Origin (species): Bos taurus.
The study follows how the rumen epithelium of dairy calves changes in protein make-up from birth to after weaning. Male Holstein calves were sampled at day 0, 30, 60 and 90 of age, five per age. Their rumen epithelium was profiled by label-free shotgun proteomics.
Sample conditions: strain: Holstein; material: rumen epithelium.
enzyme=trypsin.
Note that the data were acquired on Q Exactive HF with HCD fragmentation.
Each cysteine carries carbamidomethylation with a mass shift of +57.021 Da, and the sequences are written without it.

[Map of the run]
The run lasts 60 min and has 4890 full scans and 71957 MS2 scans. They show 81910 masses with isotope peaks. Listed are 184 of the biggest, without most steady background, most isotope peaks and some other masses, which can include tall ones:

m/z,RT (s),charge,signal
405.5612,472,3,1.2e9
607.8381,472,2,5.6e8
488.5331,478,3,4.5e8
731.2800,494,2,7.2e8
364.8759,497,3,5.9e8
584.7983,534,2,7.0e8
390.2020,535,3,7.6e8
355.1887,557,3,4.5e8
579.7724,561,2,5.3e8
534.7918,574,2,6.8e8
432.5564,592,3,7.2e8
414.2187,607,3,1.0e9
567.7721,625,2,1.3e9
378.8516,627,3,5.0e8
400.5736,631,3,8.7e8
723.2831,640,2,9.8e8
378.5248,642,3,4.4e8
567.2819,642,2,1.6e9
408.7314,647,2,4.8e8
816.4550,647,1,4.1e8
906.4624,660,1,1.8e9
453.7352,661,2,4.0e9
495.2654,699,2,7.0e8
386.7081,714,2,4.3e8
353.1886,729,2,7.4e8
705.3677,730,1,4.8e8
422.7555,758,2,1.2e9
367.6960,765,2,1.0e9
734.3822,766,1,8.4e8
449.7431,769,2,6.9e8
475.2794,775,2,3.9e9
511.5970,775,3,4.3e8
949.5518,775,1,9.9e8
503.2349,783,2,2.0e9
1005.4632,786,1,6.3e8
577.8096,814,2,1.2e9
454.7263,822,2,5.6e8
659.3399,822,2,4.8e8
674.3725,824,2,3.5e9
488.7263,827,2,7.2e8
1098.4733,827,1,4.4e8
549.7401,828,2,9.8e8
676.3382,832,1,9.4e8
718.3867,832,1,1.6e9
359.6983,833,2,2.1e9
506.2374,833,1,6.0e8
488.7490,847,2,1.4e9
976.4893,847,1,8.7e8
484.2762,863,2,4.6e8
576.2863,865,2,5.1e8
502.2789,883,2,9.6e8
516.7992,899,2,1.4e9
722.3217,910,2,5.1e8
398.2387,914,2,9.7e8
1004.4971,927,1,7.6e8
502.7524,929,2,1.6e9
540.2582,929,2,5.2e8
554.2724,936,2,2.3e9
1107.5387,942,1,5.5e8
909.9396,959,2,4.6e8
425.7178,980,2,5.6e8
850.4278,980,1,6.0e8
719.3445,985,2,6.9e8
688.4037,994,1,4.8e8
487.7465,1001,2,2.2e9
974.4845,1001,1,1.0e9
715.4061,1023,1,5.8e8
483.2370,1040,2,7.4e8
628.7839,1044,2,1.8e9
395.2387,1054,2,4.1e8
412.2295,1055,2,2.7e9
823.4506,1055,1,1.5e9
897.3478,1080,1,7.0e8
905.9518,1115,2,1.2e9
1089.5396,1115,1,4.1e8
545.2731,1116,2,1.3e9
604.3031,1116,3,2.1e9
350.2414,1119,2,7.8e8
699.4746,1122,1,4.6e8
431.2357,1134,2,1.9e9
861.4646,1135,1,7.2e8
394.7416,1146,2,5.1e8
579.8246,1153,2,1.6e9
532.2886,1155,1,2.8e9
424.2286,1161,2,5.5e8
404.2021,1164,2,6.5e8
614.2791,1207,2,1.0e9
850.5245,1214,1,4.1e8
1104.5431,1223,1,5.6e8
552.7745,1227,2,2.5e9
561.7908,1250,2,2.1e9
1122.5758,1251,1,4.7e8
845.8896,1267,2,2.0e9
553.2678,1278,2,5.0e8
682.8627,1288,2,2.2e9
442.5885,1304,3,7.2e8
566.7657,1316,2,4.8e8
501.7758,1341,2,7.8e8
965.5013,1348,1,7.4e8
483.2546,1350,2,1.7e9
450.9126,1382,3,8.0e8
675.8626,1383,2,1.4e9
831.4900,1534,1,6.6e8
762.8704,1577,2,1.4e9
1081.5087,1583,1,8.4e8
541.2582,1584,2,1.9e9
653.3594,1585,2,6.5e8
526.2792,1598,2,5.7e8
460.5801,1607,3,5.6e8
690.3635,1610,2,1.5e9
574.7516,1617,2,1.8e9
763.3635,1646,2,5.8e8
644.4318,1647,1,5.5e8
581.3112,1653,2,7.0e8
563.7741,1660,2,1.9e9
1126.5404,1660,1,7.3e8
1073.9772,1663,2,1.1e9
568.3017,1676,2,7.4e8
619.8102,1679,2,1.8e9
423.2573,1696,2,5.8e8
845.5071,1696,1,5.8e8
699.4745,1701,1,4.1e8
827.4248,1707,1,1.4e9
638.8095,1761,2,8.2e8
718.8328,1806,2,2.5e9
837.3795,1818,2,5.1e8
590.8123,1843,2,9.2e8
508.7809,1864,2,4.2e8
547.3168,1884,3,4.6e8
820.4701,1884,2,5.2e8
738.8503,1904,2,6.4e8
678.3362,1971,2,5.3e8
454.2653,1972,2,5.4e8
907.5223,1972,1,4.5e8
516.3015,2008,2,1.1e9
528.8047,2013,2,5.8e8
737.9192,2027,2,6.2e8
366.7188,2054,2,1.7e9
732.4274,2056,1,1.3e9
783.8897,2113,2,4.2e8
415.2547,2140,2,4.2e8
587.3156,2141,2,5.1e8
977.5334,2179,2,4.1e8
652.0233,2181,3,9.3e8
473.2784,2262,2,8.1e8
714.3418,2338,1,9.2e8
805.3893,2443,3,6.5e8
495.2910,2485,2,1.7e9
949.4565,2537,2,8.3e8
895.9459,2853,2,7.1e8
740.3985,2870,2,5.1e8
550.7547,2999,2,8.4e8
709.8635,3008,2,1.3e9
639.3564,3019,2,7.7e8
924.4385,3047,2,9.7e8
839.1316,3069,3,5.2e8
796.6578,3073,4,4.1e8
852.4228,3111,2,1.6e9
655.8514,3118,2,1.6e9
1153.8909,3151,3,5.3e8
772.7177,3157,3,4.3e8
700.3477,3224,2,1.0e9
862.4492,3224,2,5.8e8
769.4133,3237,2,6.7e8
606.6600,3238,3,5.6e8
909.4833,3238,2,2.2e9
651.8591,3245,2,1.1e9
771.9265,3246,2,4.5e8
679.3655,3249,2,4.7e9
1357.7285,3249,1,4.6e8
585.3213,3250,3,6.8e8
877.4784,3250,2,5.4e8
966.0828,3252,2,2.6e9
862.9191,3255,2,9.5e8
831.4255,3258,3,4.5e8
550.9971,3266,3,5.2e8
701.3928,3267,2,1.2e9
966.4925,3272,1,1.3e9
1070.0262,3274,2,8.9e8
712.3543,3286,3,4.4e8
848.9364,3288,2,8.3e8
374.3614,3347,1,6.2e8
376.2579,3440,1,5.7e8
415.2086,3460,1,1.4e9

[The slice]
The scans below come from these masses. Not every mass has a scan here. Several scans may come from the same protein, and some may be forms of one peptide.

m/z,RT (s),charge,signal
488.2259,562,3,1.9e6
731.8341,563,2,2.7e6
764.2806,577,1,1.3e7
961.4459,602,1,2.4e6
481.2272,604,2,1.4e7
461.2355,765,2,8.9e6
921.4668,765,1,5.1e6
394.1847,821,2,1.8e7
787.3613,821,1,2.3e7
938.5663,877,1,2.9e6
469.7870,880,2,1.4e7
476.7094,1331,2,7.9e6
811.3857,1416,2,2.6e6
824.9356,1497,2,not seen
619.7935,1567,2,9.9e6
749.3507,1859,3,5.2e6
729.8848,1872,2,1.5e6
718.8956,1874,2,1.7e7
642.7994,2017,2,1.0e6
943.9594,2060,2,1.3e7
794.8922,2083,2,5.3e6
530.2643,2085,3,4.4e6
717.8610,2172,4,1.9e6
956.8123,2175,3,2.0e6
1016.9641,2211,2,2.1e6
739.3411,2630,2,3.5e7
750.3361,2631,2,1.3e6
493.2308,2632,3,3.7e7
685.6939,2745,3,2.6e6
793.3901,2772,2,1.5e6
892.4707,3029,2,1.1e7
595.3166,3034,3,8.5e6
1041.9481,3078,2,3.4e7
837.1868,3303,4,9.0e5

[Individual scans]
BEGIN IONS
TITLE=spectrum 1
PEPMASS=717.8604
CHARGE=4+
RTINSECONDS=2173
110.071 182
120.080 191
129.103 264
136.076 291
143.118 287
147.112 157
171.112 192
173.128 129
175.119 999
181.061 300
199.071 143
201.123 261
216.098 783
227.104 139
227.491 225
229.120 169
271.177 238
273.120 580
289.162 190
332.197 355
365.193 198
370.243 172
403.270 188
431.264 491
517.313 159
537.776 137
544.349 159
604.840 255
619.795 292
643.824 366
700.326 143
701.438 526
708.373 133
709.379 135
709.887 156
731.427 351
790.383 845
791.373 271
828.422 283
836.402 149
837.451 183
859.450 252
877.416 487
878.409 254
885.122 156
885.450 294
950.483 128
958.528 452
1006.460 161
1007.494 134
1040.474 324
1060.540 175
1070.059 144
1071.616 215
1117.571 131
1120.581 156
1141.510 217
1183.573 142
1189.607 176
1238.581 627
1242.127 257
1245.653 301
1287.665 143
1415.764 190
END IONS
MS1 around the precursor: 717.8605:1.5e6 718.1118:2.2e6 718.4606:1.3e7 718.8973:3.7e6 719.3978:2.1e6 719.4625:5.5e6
Peaks accounted for: 175.119 = y1 +R, 790.383 = y7, 877.416 = y8 +S, 1040.474 = y9 +Y, 1141.510 = y10 +T, 1238.581 = y11 +P, 619.795 = y11++, 1070.059 = y19++, 1120.581 = y20++ +T, 1242.127 = y23++ +GGE, 828.422 = y23+++, 885.122 = y25+++ +GL, 216.098 = b2 +SQ, 273.120 = b3 +G, 199.071 = b2-NH3, 120.080 = Imm-F, 136.076 = Imm-Y, 885.450 = y25+++ iso1
Rank 1: SQGLGGETSTFRPIAKPTYSPASWSSR, 90%
Source protein: Plakophilin-3 (PKP3, Q08DQ0)

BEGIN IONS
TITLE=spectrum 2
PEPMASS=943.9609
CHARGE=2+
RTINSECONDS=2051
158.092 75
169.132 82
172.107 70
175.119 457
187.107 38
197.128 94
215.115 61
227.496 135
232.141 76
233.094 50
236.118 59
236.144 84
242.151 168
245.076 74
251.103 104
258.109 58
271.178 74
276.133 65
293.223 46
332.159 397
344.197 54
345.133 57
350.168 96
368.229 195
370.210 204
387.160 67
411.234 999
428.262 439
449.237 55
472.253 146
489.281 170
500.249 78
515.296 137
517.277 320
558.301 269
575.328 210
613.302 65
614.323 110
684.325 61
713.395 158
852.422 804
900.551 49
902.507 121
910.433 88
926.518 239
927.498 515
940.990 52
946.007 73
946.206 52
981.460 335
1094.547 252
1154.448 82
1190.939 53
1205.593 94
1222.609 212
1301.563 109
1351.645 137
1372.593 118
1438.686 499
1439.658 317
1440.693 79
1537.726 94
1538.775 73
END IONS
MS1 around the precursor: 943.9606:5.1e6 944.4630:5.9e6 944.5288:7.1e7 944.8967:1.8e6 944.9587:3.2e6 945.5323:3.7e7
Peaks accounted for: 175.119 = y1 +R, 613.302 = y5, 684.325 = y6 +A, 852.422 = y8 +PA, 981.460 = y9 +E, 1094.547 = y10 +L, 1222.609 = y11 +Q, 1351.645 = y12 +E, 1438.686 = y13 +S, 1537.726 = y14 +V, 251.103 = b2 +YS, 350.168 = b3 +V, 449.237 = b4 +V, 158.092 = y1-NH3, 1205.593 = y11-NH3, 233.094 = b2-H2O, 332.159 = b3-H2O
Rank 1: YSVVSEQLEPAATSSYR, 99%
Source protein: Plakophilin-3 (PKP3, Q08DQ0)

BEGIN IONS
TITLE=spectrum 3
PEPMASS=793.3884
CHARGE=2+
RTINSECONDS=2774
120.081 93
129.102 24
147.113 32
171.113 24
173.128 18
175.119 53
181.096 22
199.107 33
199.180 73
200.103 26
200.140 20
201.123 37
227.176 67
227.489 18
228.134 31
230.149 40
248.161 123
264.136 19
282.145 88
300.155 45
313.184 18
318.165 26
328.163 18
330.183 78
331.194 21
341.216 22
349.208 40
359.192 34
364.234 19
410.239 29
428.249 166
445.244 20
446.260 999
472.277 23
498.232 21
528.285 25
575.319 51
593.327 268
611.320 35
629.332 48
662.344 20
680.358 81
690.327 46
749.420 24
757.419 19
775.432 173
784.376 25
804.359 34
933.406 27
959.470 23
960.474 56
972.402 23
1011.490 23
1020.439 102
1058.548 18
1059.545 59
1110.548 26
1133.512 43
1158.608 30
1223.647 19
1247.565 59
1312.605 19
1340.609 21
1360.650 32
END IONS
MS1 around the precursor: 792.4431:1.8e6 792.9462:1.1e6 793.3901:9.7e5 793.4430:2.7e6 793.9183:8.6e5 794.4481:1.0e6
Peaks accounted for: 147.113 = y1 +K, 201.123 = b2 +LS, 972.402 = b9, 1340.609 = b13, 129.102 = y1-H2O, 173.128 = a2, 1312.605 = a13, 784.376 = p-H2O++, 120.081 = Imm-F
Rank 1: LSSGFDDIDLPSAVK with a sodium ion in place of a proton (+21.982 Da); the site is not settled, 25%
Source protein: Plakophilin-3 (PKP3, Q08DQ0), if the peptide is right

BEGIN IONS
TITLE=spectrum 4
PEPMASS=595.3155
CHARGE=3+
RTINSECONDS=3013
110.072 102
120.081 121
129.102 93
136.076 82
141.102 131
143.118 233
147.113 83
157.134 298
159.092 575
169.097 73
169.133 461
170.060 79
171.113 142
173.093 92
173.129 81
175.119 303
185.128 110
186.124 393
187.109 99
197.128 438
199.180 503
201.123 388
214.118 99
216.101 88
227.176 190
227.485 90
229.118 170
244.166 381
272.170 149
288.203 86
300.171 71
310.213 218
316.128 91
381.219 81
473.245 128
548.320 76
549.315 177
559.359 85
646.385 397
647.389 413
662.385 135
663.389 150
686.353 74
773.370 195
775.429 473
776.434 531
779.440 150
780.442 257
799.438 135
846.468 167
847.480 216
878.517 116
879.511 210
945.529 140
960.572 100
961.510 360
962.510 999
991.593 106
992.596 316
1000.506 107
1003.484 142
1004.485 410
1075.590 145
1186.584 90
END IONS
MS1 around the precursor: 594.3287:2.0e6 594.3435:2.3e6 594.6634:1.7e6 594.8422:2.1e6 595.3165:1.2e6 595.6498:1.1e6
Peaks accounted for: 147.113 = y1 +K, 686.353 = y6, 773.370 = y7 +S, 1000.506 = y9 +NL, 1186.584 = y10 +W, 214.118 = b2 +NV, 129.102 = y1-H2O, 186.124 = a2, 110.072 = Imm-H, 159.092 = Imm-W
Rank 1: NVTGILWNLSSSDHLK, 90%
Source protein: Plakophilin-3 (PKP3, Q08DQ0)

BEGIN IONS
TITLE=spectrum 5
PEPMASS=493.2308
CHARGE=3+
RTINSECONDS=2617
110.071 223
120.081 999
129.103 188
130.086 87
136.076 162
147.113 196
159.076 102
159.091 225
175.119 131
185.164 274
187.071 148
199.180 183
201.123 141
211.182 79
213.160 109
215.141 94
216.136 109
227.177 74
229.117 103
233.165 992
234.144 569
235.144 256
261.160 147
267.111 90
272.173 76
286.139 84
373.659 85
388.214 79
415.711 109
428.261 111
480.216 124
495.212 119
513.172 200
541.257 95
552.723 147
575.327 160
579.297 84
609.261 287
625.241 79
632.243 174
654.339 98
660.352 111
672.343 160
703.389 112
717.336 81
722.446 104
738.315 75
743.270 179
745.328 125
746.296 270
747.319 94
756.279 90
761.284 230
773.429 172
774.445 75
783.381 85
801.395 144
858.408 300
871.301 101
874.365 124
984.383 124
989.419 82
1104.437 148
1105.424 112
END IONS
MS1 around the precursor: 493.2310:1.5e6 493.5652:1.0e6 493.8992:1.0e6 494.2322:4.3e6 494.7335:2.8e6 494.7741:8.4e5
Peaks accounted for: 147.113 = y1 +K, 234.144 = y2 +S, 480.216 = y4 +MD, 609.261 = y5 +E, 373.659 = y6++ +H, 989.419 = y8 +GW, 495.212 = y8++, 1104.437 = y9 +D, 552.723 = y9++, 261.160 = b2 +FI, 129.103 = y1-H2O, 130.086 = y1-NH3, 216.136 = y2-H2O, 233.165 = a2, 199.180 = int IL-CO, 201.123 = int LD-CO, 227.177 = int IL, 229.117 = int LD, 267.111 = int HE, 286.139 = int LDG, 110.071 = Imm-H, 120.081 = Imm-F, 159.091 = Imm-W
Rank 1: FILDGWHEMDSK, 99%
Source protein: Hydroxyacyl-coenzyme A dehydrogenase, mitochondrial (HADH, F1N338)

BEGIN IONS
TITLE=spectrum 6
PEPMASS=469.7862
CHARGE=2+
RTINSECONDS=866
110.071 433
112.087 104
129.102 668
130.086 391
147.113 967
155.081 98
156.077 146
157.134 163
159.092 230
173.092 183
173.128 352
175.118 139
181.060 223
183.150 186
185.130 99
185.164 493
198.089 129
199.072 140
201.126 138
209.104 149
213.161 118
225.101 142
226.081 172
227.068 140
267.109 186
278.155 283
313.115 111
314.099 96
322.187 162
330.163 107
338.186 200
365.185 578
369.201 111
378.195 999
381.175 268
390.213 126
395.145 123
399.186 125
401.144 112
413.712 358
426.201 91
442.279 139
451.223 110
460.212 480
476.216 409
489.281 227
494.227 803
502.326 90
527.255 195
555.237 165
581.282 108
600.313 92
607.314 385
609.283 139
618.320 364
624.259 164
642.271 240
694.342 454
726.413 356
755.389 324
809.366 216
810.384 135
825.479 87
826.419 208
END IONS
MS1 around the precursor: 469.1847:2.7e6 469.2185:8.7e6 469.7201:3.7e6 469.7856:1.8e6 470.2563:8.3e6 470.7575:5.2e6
Peaks accounted for: 147.113 = y1 +K, 502.326 = y4 +LIE, 726.413 = y6 +SH, 825.479 = y7 +V, 213.161 = b2 +LV, 129.102 = y1-H2O, 130.086 = y1-NH3, 185.164 = a2, 110.071 = Imm-H
Rank 1: LVSHLIEK, 98%
Source protein: Plakophilin-3 (PKP3, Q08DQ0)
Apparently also in the isolation window: QDSLESMK/2 at m/z 469.22, with 278.155 = y2, 365.185 = y3, 494.227 = y4, 607.314 = y5, 694.342 = y6, 809.366 = y7

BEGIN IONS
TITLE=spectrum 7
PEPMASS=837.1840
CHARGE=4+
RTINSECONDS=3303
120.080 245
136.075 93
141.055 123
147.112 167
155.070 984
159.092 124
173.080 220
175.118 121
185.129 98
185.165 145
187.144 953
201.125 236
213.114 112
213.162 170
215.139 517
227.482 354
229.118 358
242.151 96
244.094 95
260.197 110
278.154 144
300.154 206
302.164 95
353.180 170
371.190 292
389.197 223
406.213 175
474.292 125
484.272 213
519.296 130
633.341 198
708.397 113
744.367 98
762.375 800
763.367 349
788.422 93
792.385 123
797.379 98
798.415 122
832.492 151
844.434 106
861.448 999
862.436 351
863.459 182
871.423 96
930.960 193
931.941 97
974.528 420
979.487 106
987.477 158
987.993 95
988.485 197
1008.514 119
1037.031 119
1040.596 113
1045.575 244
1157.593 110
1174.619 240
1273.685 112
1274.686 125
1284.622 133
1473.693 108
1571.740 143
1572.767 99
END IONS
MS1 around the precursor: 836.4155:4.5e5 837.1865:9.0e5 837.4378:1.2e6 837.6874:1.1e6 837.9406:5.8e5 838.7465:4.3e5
Peaks accounted for: 147.112 = y1 +K, 278.154 = y2 +M, 406.213 = y3 +Q, 519.296 = y4 +L, 633.341 = y5 +N, 762.375 = y6 +E, 861.448 = y7 +V, 974.528 = y8 +I, 1045.575 = y9 +A, 1174.619 = y10 +E, 1273.685 = y11 +V, 215.139 = b2 +TL, 389.197 = b4 +SS, 930.960 = b19++, 987.477 = b20++ +L, 1037.031 = b21++ +V, 744.367 = y6-H2O, 844.434 = y7-NH3, 1157.593 = y10-NH3, 371.190 = b4-H2O, 484.272 = b5-H2O, 187.144 = a2, 185.129 = int AI, 185.165 = int LV-CO, 201.125 = int LS, 213.162 = int LV, 229.118 = int DL, 242.151 = int LQ, 244.094 = int EN, 300.154 = int VEA, 1274.686 = y11 iso1
Rank 1: TLSSISTSTDAASVVHSTDLVVEAIVENLQMK, 90%
Source protein: Hydroxyacyl-coenzyme A dehydrogenase, mitochondrial (HADH, F1N338)

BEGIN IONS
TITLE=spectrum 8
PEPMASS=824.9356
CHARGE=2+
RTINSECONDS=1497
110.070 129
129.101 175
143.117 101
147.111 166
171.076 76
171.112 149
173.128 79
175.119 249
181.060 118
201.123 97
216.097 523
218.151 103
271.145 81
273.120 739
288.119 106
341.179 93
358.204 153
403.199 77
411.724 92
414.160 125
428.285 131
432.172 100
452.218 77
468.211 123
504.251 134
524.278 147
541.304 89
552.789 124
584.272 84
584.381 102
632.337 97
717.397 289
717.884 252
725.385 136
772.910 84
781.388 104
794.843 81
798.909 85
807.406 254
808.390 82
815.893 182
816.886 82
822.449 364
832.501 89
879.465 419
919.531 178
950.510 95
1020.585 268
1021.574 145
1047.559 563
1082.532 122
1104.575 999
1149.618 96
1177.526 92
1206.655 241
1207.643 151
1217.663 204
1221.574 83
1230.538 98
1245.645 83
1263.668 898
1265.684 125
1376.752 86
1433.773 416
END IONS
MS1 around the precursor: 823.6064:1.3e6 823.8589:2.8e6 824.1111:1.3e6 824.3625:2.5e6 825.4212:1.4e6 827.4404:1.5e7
Compared with scan 1, the neutral mass is about 1219.56 Da lighter. Shared peaks include scan 1's b2 and b3. Moved by the same mass, divided by the ion's charge: that scan's y23++ to 632.337 (y12++ here).
Peaks accounted for: 147.111 = y1 +K, 218.151 = y2 +A, 428.285 = y4 +PI, 584.381 = y5 +R, 832.501 = y7 +TF, 919.531 = y8 +S, 1020.585 = y9 +T, 1149.618 = y10 +E, 1206.655 = y11 +G, 1263.668 = y12 +G, 632.337 = y12++, 1376.752 = y13 +L, 1433.773 = y14 +G, 717.397 = y14++, 216.097 = b2 +SQ, 273.120 = b3 +G, 1221.574 = b12, 129.101 = y1-H2O, 201.123 = y2-NH3, 1245.645 = y12-H2O, 772.910 = y15-NH3++, 288.119 = int GET
Rank 1: SQGLGGETSTFRPIAK, 99%
Source protein: Plakophilin-3 (PKP3, Q08DQ0)

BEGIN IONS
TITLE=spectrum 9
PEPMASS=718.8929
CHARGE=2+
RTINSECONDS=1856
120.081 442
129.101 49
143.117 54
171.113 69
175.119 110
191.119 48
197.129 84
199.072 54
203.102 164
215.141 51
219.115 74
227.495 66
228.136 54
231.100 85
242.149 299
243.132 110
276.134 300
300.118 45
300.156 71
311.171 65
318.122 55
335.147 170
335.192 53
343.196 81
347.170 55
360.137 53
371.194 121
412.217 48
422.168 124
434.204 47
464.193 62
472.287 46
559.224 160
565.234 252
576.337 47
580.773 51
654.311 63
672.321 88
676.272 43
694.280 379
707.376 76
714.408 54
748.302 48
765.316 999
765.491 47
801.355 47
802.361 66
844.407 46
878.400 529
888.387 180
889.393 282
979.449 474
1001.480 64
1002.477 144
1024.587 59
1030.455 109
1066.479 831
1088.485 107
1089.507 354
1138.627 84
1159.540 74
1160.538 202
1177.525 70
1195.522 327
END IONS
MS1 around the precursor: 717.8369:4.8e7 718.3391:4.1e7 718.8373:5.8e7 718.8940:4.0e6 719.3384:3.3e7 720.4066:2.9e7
Peaks accounted for: 175.119 = y1 +R, 472.287 = y4 +PVT, 714.408 = y6 +LE, 1024.587 = y10, 1138.627 = y12 +GG, 228.136 = b3 +GVA, 129.101 = a2
Rank 1: GVAAGGPGGVLEPVTR, 90%
Source protein: Plakophilin-3 (PKP3, Q08DQ0)
Apparently also in the isolation window: AGLESTLAETECR/2 at m/z 718.83, with 242.149 = b3, 335.147 = y2, 371.194 = b4, 464.193 = y3, 694.280 = y5, 765.316 = y6, 878.400 = y7, 979.449 = y8, 1066.479 = y9, 1195.522 = y10

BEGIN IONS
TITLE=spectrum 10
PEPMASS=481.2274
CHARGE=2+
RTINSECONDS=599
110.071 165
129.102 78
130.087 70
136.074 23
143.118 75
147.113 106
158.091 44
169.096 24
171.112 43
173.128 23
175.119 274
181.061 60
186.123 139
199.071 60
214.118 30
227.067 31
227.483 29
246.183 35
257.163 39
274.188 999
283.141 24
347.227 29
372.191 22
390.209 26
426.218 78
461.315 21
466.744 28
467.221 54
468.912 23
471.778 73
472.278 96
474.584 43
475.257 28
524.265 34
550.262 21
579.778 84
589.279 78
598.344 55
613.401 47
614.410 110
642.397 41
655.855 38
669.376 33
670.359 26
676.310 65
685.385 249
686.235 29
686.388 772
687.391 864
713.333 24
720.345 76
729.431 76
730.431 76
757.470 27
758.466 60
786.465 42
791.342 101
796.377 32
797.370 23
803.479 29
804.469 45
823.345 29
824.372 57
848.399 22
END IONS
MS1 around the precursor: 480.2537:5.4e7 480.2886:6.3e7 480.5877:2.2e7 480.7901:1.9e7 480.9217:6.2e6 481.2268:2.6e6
Peaks accounted for: 175.119 = y1 +R, 426.218 = y4 +GGH, 589.279 = y5 +Y, 676.310 = y6 +S, 791.342 = y7 +D, 171.112 = b2 +GL, 158.091 = y1-NH3, 143.118 = a2, 110.071 = Imm-H, 136.074 = Imm-Y
Rank 1: GLDSYGGHR, 99%
Source protein: Plakophilin-3 (PKP3, Q08DQ0)

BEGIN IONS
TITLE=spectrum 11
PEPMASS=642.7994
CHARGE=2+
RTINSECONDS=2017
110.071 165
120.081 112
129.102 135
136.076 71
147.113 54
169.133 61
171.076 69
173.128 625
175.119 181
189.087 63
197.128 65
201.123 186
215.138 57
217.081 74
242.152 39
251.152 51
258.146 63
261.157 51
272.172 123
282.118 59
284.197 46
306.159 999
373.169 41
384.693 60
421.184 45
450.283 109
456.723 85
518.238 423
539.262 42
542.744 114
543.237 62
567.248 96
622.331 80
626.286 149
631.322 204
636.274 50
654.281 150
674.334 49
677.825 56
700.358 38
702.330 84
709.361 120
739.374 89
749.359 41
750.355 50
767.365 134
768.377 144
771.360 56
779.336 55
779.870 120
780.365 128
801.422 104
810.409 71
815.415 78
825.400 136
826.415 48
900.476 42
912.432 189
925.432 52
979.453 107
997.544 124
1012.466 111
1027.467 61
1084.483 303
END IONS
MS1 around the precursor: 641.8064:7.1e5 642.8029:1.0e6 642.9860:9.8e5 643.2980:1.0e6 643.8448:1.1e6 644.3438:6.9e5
Peaks accounted for: 175.119 = y1 +R, 306.159 = y2 +M, 421.184 = y3 +D, 518.238 = y4 +P, 631.322 = y5 +L, 768.377 = y6 +H, 384.693 = y6++, 825.400 = y7 +G, 912.432 = y8 +S, 456.723 = y8++, 1027.467 = y9 +D, 1084.483 = y10 +G, 542.744 = y10++, 201.123 = b2 +SL, 258.146 = b3 +G, 373.169 = b4 +D, 654.281 = b7 +SGH, 767.365 = b8 +L, 979.453 = b10 +PD, 636.274 = b7-H2O, 749.359 = b8-H2O, 173.128 = a2, 626.286 = a7, 739.374 = a8, 251.152 = int HL, 282.118 = int SGH, 110.071 = Imm-H
Rank 1: SLGDSGHLPDMR, 99%
Source protein: Plakophilin-3 (PKP3, Q08DQ0)

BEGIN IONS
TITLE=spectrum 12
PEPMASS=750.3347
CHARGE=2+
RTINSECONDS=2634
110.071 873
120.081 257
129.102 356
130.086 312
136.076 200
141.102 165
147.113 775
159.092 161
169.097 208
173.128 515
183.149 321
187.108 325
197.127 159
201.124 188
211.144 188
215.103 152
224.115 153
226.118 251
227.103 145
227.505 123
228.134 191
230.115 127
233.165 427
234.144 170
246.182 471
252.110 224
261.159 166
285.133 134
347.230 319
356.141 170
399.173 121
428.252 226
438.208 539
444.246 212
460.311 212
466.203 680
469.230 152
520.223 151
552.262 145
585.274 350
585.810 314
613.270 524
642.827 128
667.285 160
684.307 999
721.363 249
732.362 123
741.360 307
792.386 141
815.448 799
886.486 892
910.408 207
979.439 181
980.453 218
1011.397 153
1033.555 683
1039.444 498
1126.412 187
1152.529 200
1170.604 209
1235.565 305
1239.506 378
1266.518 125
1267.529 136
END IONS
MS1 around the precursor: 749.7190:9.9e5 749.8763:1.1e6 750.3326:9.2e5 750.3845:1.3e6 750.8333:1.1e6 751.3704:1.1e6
Against scan 5, this peptide measures about 21.98 Da heavier. Recurring here: scan 5's b2, y1 and y2. Shifted by that mass: scan 5's y8 to 1011.397, y9 to 1126.412.
Peaks accounted for: 147.113 = y1 +K, 234.144 = y2 +S, 1011.397 = y8, 1126.412 = y9 +D, 1239.506 = y10 +L, 261.159 = b2 +FI, 732.362 = b6, 1266.518 = b10, 129.102 = y1-H2O, 130.086 = y1-NH3, 233.165 = a2, 110.071 = Imm-H, 120.081 = Imm-F, 159.092 = Imm-W, 1267.529 = b10 iso1
Rank 1: FILDGWHEMDSK and a sodium ion in place of a proton (+21.982 Da), position not fixed by the fragments, 90%
Source protein: Hydroxyacyl-coenzyme A dehydrogenase, mitochondrial (HADH, F1N338)

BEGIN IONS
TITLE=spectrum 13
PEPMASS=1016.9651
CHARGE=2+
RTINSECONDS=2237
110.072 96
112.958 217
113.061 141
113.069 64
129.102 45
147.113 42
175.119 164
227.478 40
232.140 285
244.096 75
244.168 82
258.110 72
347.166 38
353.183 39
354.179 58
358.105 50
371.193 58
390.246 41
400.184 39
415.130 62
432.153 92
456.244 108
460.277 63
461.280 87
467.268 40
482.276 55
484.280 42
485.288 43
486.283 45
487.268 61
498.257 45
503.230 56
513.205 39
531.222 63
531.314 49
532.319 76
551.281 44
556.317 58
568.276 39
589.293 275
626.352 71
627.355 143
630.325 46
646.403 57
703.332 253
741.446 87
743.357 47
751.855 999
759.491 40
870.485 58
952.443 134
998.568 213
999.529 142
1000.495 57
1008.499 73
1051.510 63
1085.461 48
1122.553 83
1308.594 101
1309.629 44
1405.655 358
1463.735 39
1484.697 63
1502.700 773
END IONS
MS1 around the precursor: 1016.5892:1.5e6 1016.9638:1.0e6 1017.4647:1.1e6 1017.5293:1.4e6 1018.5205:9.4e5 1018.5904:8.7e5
Peaks accounted for: 175.119 = y1 +R, 487.268 = y4 +PQS, 952.443 = y8, 1051.510 = y9 +V, 1122.553 = y10 +A, 1308.594 = y12 +GE, 1405.655 = y13 +P, 703.332 = y13++, 1502.700 = y14 +P, 751.855 = y14++, 244.096 = b2 +QD, 432.153 = b4 +MG, 531.222 = b5 +V, 1484.697 = y14-H2O, 743.357 = y14-NH3++, 358.105 = b3-NH3, 415.130 = b4-NH3, 513.205 = b5-H2O, 503.230 = a5, 258.110 = int GEA, 551.281 = int PPGEAV
Rank 1: QDMGVPPGEAVGCFTPQSR, 99%
Source protein: Plakophilin-3 (PKP3, Q08DQ0)

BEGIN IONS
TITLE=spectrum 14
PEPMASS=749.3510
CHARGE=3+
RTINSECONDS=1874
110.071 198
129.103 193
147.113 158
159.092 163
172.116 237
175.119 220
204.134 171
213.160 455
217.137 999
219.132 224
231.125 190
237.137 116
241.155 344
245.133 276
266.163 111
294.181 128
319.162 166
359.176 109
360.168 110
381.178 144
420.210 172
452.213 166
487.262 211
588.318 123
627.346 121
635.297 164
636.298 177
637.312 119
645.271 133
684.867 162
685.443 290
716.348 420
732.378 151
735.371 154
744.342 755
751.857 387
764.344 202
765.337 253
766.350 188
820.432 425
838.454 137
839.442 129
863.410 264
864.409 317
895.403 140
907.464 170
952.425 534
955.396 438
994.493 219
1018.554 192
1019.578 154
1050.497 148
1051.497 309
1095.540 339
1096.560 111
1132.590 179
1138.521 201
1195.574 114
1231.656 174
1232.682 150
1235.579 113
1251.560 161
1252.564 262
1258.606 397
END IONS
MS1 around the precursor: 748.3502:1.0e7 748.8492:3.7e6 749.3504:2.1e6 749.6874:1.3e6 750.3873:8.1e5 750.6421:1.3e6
Relative to scan 13, this peptide measures about 213.12 Da heavier. Shared peaks include that scan's y1, y4, y8, y9 and y14++. Shifted by that mass: scan 13's b4 to 645.271 (b6 here), b5 to 744.342 (b7 here).
Peaks accounted for: 175.119 = y1 +R, 487.262 = y4 +PQS, 588.318 = y5 +T, 735.371 = y6 +F, 895.403 = y7 +C, 952.425 = y8 +G, 1051.497 = y9 +V, 1251.560 = y11 +EA, 751.857 = y14++ +PPG, 645.271 = b6, 744.342 = b7 +V, 1195.574 = b12, 716.348 = a7, 294.181 = int VPP, 381.178 = int PPGE, 452.213 = int PPGEA
Rank 1: GRQDMGVPPGEAVGCFTPQSR, 99%
Source protein: Plakophilin-3 (PKP3, Q08DQ0)

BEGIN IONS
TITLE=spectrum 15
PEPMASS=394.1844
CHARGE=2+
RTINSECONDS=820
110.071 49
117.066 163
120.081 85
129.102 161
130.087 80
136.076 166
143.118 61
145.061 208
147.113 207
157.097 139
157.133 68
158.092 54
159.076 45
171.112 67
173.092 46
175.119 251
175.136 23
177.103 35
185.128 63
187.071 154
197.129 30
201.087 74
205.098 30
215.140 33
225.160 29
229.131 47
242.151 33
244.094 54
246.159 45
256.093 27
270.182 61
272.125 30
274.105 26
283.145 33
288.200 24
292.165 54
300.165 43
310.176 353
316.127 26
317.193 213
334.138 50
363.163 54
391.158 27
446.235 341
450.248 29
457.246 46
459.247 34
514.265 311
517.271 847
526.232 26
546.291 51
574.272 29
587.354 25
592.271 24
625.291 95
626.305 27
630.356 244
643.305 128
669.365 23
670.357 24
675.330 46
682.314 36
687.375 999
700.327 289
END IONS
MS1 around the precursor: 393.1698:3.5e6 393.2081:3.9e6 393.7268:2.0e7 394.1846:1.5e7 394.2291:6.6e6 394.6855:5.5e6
Peaks accounted for: 147.113 = y1 +K, 310.176 = y2 +Y, 457.246 = y3 +F, 514.265 = y4 +G, 643.305 = y5 +E, 700.327 = y6 +G, 145.061 = b2 +SG, 274.105 = b3 +E, 129.102 = y1-H2O, 130.087 = y1-NH3, 292.165 = y2-H2O, 625.291 = y5-H2O, 682.314 = y6-H2O, 256.093 = b3-H2O, 117.066 = a2, 244.094 = int GEG, 316.127 = int EGF-H2O, 334.138 = int EGF, 391.158 = int GEGF, 120.081 = Imm-F, 136.076 = Imm-Y
Rank 1: SGEGFYK, 99%
Source protein: Hydroxyacyl-coenzyme A dehydrogenase, mitochondrial (HADH, F1N338)
Apparently also in the isolation window: VGLAEAAR/2 at m/z 393.73, with 157.097 = b2, 175.119 = y1, 270.182 = b3, 317.193 = y3, 446.235 = y4, 517.271 = y5, 630.356 = y6, 687.375 = y7

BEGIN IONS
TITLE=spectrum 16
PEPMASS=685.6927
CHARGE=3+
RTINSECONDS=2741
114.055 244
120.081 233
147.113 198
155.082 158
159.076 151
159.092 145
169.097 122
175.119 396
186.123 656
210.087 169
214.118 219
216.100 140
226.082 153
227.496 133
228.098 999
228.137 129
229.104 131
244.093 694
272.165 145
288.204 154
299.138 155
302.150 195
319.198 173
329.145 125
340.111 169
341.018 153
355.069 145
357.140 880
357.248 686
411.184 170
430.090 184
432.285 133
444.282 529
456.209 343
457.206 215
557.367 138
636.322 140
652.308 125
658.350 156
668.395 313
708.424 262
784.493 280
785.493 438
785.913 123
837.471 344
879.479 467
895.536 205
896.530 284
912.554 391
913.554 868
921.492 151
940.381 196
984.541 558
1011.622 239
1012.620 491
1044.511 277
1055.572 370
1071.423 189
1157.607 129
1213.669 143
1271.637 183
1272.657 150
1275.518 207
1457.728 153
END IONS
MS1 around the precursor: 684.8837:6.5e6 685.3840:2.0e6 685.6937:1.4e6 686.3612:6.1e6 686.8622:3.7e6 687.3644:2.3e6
Relative to scan 4, this peptide measures about 271.13 Da heavier. Recurring here: that scan's b2. Shifted by that mass: scan 4's y7 to 1044.511 (y9 here), y9 to 1271.637 (y11 here), y10 to 1457.728 (y12 here).
Peaks accounted for: 175.119 = y1 +R, 668.395 = y5, 1044.511 = y9, 1157.607 = y10 +L, 1271.637 = y11 +N, 636.322 = y11++, 1457.728 = y12 +W, 785.913 = y13++ +L, 921.492 = y16++ +TGI, 214.118 = b2 +NV, 1272.657 = b12, 186.123 = a2, 159.092 = Imm-W
Rank 1: NVTGILWNLSSSDHLKDR, 99%
Source protein: Plakophilin-3 (PKP3, Q08DQ0)

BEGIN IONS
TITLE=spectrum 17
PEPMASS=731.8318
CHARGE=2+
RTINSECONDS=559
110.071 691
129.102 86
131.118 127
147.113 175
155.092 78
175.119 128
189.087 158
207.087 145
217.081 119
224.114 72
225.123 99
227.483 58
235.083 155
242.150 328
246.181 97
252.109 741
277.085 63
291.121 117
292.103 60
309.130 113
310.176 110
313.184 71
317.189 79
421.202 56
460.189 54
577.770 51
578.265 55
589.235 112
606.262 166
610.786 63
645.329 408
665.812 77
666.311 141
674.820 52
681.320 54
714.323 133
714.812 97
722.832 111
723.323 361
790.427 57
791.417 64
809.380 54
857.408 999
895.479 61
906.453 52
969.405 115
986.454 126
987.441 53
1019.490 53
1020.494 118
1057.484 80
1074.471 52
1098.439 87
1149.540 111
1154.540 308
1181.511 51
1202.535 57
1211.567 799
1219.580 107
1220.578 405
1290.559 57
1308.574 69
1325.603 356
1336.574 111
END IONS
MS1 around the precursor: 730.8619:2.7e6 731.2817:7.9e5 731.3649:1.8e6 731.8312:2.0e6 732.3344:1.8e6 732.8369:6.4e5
Peaks accounted for: 175.119 = y1 +R, 317.189 = y3 +AA, 645.329 = y7, 857.408 = y9 +PD, 986.454 = y10 +E, 1057.484 = y11 +A, 1154.540 = y12 +P, 577.770 = y12++, 1211.567 = y13 +G, 1325.603 = y14 +N, 252.109 = b2 +HN, 309.130 = b3 +G, 606.262 = b6 +PAE, 1308.574 = y14-NH3, 235.083 = b2-NH3, 291.121 = b3-H2O, 292.103 = b3-NH3, 460.189 = b5-NH3, 589.235 = b6-NH3, 224.114 = a2, 578.265 = a6, 722.832 = p-H2O++, 723.323 = p-NH3++, 110.071 = Imm-H
Rank 1: HNGPAEPDGAAEAAR, 99%
Source protein: Plakophilin-3 (PKP3, Q08DQ0)

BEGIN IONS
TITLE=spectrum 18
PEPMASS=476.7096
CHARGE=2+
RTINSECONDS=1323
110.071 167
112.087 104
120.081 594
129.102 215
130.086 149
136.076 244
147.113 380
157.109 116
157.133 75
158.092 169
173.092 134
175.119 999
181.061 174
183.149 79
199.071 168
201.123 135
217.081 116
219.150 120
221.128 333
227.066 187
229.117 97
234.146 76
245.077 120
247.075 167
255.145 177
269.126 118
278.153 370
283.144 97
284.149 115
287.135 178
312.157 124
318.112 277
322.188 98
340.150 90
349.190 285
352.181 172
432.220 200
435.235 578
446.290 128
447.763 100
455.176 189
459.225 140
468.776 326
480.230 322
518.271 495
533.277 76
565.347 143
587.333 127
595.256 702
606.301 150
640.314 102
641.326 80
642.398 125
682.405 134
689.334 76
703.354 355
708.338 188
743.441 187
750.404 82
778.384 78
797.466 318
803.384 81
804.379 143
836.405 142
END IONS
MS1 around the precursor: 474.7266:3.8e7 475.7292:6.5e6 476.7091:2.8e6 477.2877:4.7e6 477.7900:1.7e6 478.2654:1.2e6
Peaks accounted for: 147.113 = y1 +K, 278.153 = y2 +M, 349.190 = y3 +A, 480.230 = y4 +M, 595.256 = y5 +D, 708.338 = y6 +I, 245.077 = b2 +ED, 129.102 = y1-H2O, 130.086 = y1-NH3, 227.066 = b2-H2O, 340.150 = b3-H2O, 455.176 = b4-H2O, 217.081 = a2, 318.112 = int DMA
Rank 1: EDIDMAMK, 99%
Source protein: Hydroxyacyl-coenzyme A dehydrogenase, mitochondrial (HADH, F1N338)

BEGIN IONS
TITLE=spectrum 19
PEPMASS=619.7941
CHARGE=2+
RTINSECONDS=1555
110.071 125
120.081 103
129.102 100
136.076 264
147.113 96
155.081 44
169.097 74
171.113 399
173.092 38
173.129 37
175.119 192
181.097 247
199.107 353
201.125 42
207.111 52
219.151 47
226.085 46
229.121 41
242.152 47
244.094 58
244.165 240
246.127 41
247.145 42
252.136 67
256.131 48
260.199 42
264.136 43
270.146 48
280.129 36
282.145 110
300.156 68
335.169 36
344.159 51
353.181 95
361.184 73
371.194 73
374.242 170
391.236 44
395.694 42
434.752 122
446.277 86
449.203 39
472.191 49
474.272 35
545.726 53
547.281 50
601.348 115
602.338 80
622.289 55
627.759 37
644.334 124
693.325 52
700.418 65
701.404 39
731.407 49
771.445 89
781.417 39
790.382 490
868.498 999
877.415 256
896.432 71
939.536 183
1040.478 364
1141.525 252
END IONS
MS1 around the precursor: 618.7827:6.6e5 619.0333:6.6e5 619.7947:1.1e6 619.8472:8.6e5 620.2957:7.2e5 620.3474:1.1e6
Relative to scan 1, the neutral mass is about 1629.84 Da lighter. Shared peaks include that scan's y1, y7, y8, y9 and y10.
Peaks accounted for: 175.119 = y1 +R, 622.289 = y5, 693.325 = y6 +A, 790.382 = y7 +P, 395.694 = y7++, 877.415 = y8 +S, 1040.478 = y9 +Y, 1141.525 = y10 +T, 199.107 = b2 +PT, 449.203 = b4 +YS, 181.097 = b2-H2O, 344.159 = b3-H2O, 171.113 = a2, 169.097 = int PA, 256.131 = int SPA, 136.076 = Imm-Y
Rank 1: PTYSPASWSSR, 99%
Source protein: Plakophilin-3 (PKP3, Q08DQ0)

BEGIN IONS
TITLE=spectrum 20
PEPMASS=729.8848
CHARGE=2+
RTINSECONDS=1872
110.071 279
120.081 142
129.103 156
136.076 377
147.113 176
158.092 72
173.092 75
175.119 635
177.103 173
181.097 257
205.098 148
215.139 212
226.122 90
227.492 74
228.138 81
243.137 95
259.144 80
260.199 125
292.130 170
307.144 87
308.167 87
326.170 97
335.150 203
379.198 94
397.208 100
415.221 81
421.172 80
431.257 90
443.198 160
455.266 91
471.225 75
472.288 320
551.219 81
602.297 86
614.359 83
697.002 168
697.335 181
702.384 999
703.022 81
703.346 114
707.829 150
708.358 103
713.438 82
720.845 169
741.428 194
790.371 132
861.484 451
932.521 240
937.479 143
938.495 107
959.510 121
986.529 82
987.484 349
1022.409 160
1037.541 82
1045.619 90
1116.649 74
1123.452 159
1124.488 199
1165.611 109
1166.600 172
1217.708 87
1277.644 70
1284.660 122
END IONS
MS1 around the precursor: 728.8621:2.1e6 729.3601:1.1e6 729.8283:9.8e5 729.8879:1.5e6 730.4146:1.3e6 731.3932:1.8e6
Peaks accounted for: nothing assigned
Rank 1: unidentified

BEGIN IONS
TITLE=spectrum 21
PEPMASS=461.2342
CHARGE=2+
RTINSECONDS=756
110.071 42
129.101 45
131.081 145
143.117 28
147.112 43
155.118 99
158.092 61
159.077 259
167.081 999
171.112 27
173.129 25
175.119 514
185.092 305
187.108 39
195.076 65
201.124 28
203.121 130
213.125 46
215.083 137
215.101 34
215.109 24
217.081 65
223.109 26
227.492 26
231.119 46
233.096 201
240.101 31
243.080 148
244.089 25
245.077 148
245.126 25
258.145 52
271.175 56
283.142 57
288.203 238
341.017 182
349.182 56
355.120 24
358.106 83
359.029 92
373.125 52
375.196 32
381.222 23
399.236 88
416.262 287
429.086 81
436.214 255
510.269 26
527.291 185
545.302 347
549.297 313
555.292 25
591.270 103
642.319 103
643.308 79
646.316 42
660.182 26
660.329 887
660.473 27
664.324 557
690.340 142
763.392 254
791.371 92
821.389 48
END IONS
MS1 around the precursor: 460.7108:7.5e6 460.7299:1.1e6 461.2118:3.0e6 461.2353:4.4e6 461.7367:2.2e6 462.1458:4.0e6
Peaks accounted for: 175.119 = y1 +R, 349.182 = y3 +SS, 436.214 = y4 +S, 549.297 = y5 +L, 664.324 = y6 +D, 763.392 = y7 +V, 159.077 = b2 +SA, 258.145 = b3 +V, 158.092 = y1-NH3, 245.126 = y2-NH3, 646.316 = y6-H2O, 131.081 = a2, 143.117 = int AV-CO, 171.112 = int AV, 173.129 = int LS-CO, 187.108 = int VD-CO, 201.124 = int LS, 215.101 = int VD
Rank 1: SAVDLSSSR, 99%
Source protein: Plakophilin-3 (PKP3, Q08DQ0)

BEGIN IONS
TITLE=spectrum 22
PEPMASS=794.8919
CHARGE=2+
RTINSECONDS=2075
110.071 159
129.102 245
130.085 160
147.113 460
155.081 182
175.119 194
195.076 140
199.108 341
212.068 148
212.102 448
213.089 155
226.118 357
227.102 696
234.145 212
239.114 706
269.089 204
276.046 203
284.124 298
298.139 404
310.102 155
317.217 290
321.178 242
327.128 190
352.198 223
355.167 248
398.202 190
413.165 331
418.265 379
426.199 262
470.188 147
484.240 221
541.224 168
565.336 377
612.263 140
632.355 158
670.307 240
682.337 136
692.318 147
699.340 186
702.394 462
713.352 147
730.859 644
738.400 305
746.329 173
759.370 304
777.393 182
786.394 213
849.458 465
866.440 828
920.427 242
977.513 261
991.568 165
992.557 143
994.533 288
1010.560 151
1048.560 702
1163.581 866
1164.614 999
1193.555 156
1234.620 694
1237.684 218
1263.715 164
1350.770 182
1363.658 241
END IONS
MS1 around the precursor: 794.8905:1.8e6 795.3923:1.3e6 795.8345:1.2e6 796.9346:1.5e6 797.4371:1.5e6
Peaks accounted for: 147.113 = y1 +K, 317.217 = y3 +GI, 418.265 = y4 +T, 565.336 = y5 +F, 702.394 = y6 +H, 849.458 = y7 +F, 977.513 = y8 +Q, 1048.560 = y9 +A, 1163.581 = y10 +D, 1234.620 = y11 +A, 1363.658 = y12 +E, 682.337 = y12++, 730.859 = y13++ +P, 759.370 = y14++ +G, 226.118 = b3 +AGP, 355.167 = b4 +E, 426.199 = b5 +A, 541.224 = b6 +D, 612.263 = b7 +A, 129.102 = y1-H2O, 130.085 = y1-NH3, 398.202 = a5, 155.081 = int GP, 199.108 = int PE-CO, 227.102 = int PE, 284.124 = int GPE, 298.139 = int PEA, 413.165 = int PEAD, 110.071 = Imm-H
Rank 1: AGPEADAQFHFTGIK, 99%
Source protein: ATP synthase F(0) complex subunit k, mitochondrial (ATP5MK, Q3ZBI7)

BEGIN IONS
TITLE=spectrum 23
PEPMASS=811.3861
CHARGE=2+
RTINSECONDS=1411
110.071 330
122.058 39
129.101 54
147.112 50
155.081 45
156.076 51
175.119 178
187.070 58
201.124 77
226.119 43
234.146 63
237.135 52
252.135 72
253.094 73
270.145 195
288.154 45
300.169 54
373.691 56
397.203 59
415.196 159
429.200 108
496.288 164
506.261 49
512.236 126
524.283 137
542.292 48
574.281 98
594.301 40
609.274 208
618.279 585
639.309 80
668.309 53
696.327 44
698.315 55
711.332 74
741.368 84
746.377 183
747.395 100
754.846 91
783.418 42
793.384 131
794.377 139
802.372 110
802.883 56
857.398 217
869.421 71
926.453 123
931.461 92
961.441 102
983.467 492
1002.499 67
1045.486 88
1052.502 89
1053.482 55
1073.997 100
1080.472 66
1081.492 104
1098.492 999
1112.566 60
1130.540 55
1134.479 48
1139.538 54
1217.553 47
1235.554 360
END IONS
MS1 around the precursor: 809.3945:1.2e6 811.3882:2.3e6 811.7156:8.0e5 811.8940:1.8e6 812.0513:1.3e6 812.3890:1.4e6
Peaks accounted for: 175.119 = y1 +R, 594.301 = y6, 741.368 = y7 +F, 869.421 = y9 +GA, 926.453 = y10 +G, 983.467 = y11 +G, 1098.492 = y12 +N(+0.98), 1235.554 = y13 +H, 618.279 = y13++, 711.332 = y15++ +SV, 754.846 = y16++ +S, 201.124 = b2 +LS, 288.154 = b3 +S, 524.283 = b5 +VH, 639.309 = b6 +N(+0.98), 696.327 = b7 +G, 270.145 = b3-H2O, 496.288 = a5, 802.372 = p-H2O++, 802.883 = p-NH3++, 237.135 = int VH, 253.094 = int HN(+0.98), 110.071 = Imm-H
Rank 1: LSSVHN(+0.98)GGGAFGAAGYR, 99%
Source protein: Plakophilin-3 (PKP3, Q08DQ0)

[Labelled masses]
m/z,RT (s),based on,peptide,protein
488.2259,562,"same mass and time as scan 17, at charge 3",HNGPAEPDGAAEAAR,PKP3
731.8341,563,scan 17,HNGPAEPDGAAEAAR,PKP3
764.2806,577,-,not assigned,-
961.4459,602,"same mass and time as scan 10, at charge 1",GLDSYGGHR,PKP3
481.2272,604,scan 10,GLDSYGGHR,PKP3
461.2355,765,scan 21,SAVDLSSSR,PKP3
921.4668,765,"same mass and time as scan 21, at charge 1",SAVDLSSSR,PKP3
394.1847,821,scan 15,SGEGFYK,HADH
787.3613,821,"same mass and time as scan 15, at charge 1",SGEGFYK,HADH
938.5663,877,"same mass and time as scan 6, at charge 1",LVSHLIEK,PKP3
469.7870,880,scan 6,LVSHLIEK,PKP3
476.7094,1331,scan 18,EDIDMAMK,HADH
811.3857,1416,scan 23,LSSVHN(+0.98)GGGAFGAAGYR,PKP3
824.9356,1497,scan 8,SQGLGGETSTFRPIAK,PKP3
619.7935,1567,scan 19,PTYSPASWSSR,PKP3
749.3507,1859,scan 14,GRQDMGVPPGEAVGCFTPQSR,PKP3
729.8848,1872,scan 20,not assigned,-
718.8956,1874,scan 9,GVAAGGPGGVLEPVTR,PKP3
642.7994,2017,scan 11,SLGDSGHLPDMR,PKP3
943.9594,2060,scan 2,YSVVSEQLEPAATSSYR,PKP3
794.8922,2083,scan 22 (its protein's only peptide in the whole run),AGPEADAQFHFTGIK,ATP5MK (rests on one peptide)
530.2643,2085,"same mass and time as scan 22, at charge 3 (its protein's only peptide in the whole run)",AGPEADAQFHFTGIK,ATP5MK (rests on one peptide)
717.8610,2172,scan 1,SQGLGGETSTFRPIAKPTYSPASWSSR,PKP3
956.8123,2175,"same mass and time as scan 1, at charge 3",SQGLGGETSTFRPIAKPTYSPASWSSR,PKP3
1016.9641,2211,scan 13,QDMGVPPGEAVGCFTPQSR,PKP3
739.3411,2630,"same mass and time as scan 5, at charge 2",FILDGWHEMDSK,HADH
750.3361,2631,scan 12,FILDGWHEMDSK with a sodium ion in place of a proton (+21.982 Da) (unlocalised),HADH
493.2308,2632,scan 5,FILDGWHEMDSK,HADH
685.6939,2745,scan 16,NVTGILWNLSSSDHLKDR,PKP3
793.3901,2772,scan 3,"LSSGFDDIDLPSAVK plus a sodium ion in place of a proton (+21.982 Da), site not determined (only a guess)","PKP3, if the peptide is right"
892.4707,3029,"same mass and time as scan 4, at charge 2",NVTGILWNLSSSDHLK,PKP3
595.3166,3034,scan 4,NVTGILWNLSSSDHLK,PKP3
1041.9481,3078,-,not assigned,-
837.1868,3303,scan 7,TLSSISTSTDAASVVHSTDLVVEAIVENLQMK,HADH

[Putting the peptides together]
- Scans 1, 2, 4, 6, 8, 9, 10, 11, 13, 14, 16, 17, 19, 21 and 23: 15 peptides of Plakophilin-3 (PKP3, Q08DQ0). These scans cover residues 63-77, 95-130, 132-148, 194-210, 261-276, 284-304, 419-436, 551-571 and 692-699 of its 793 residues. Scan 3 may belong here too.
- Scans 5, 7, 12, 15 and 18: 4 peptides of Hydroxyacyl-coenzyme A dehydrogenase, mitochondrial (HADH, F1N338). These scans cover residues 96-127, 242-249, 272-283 and 306-312 of its 314 residues.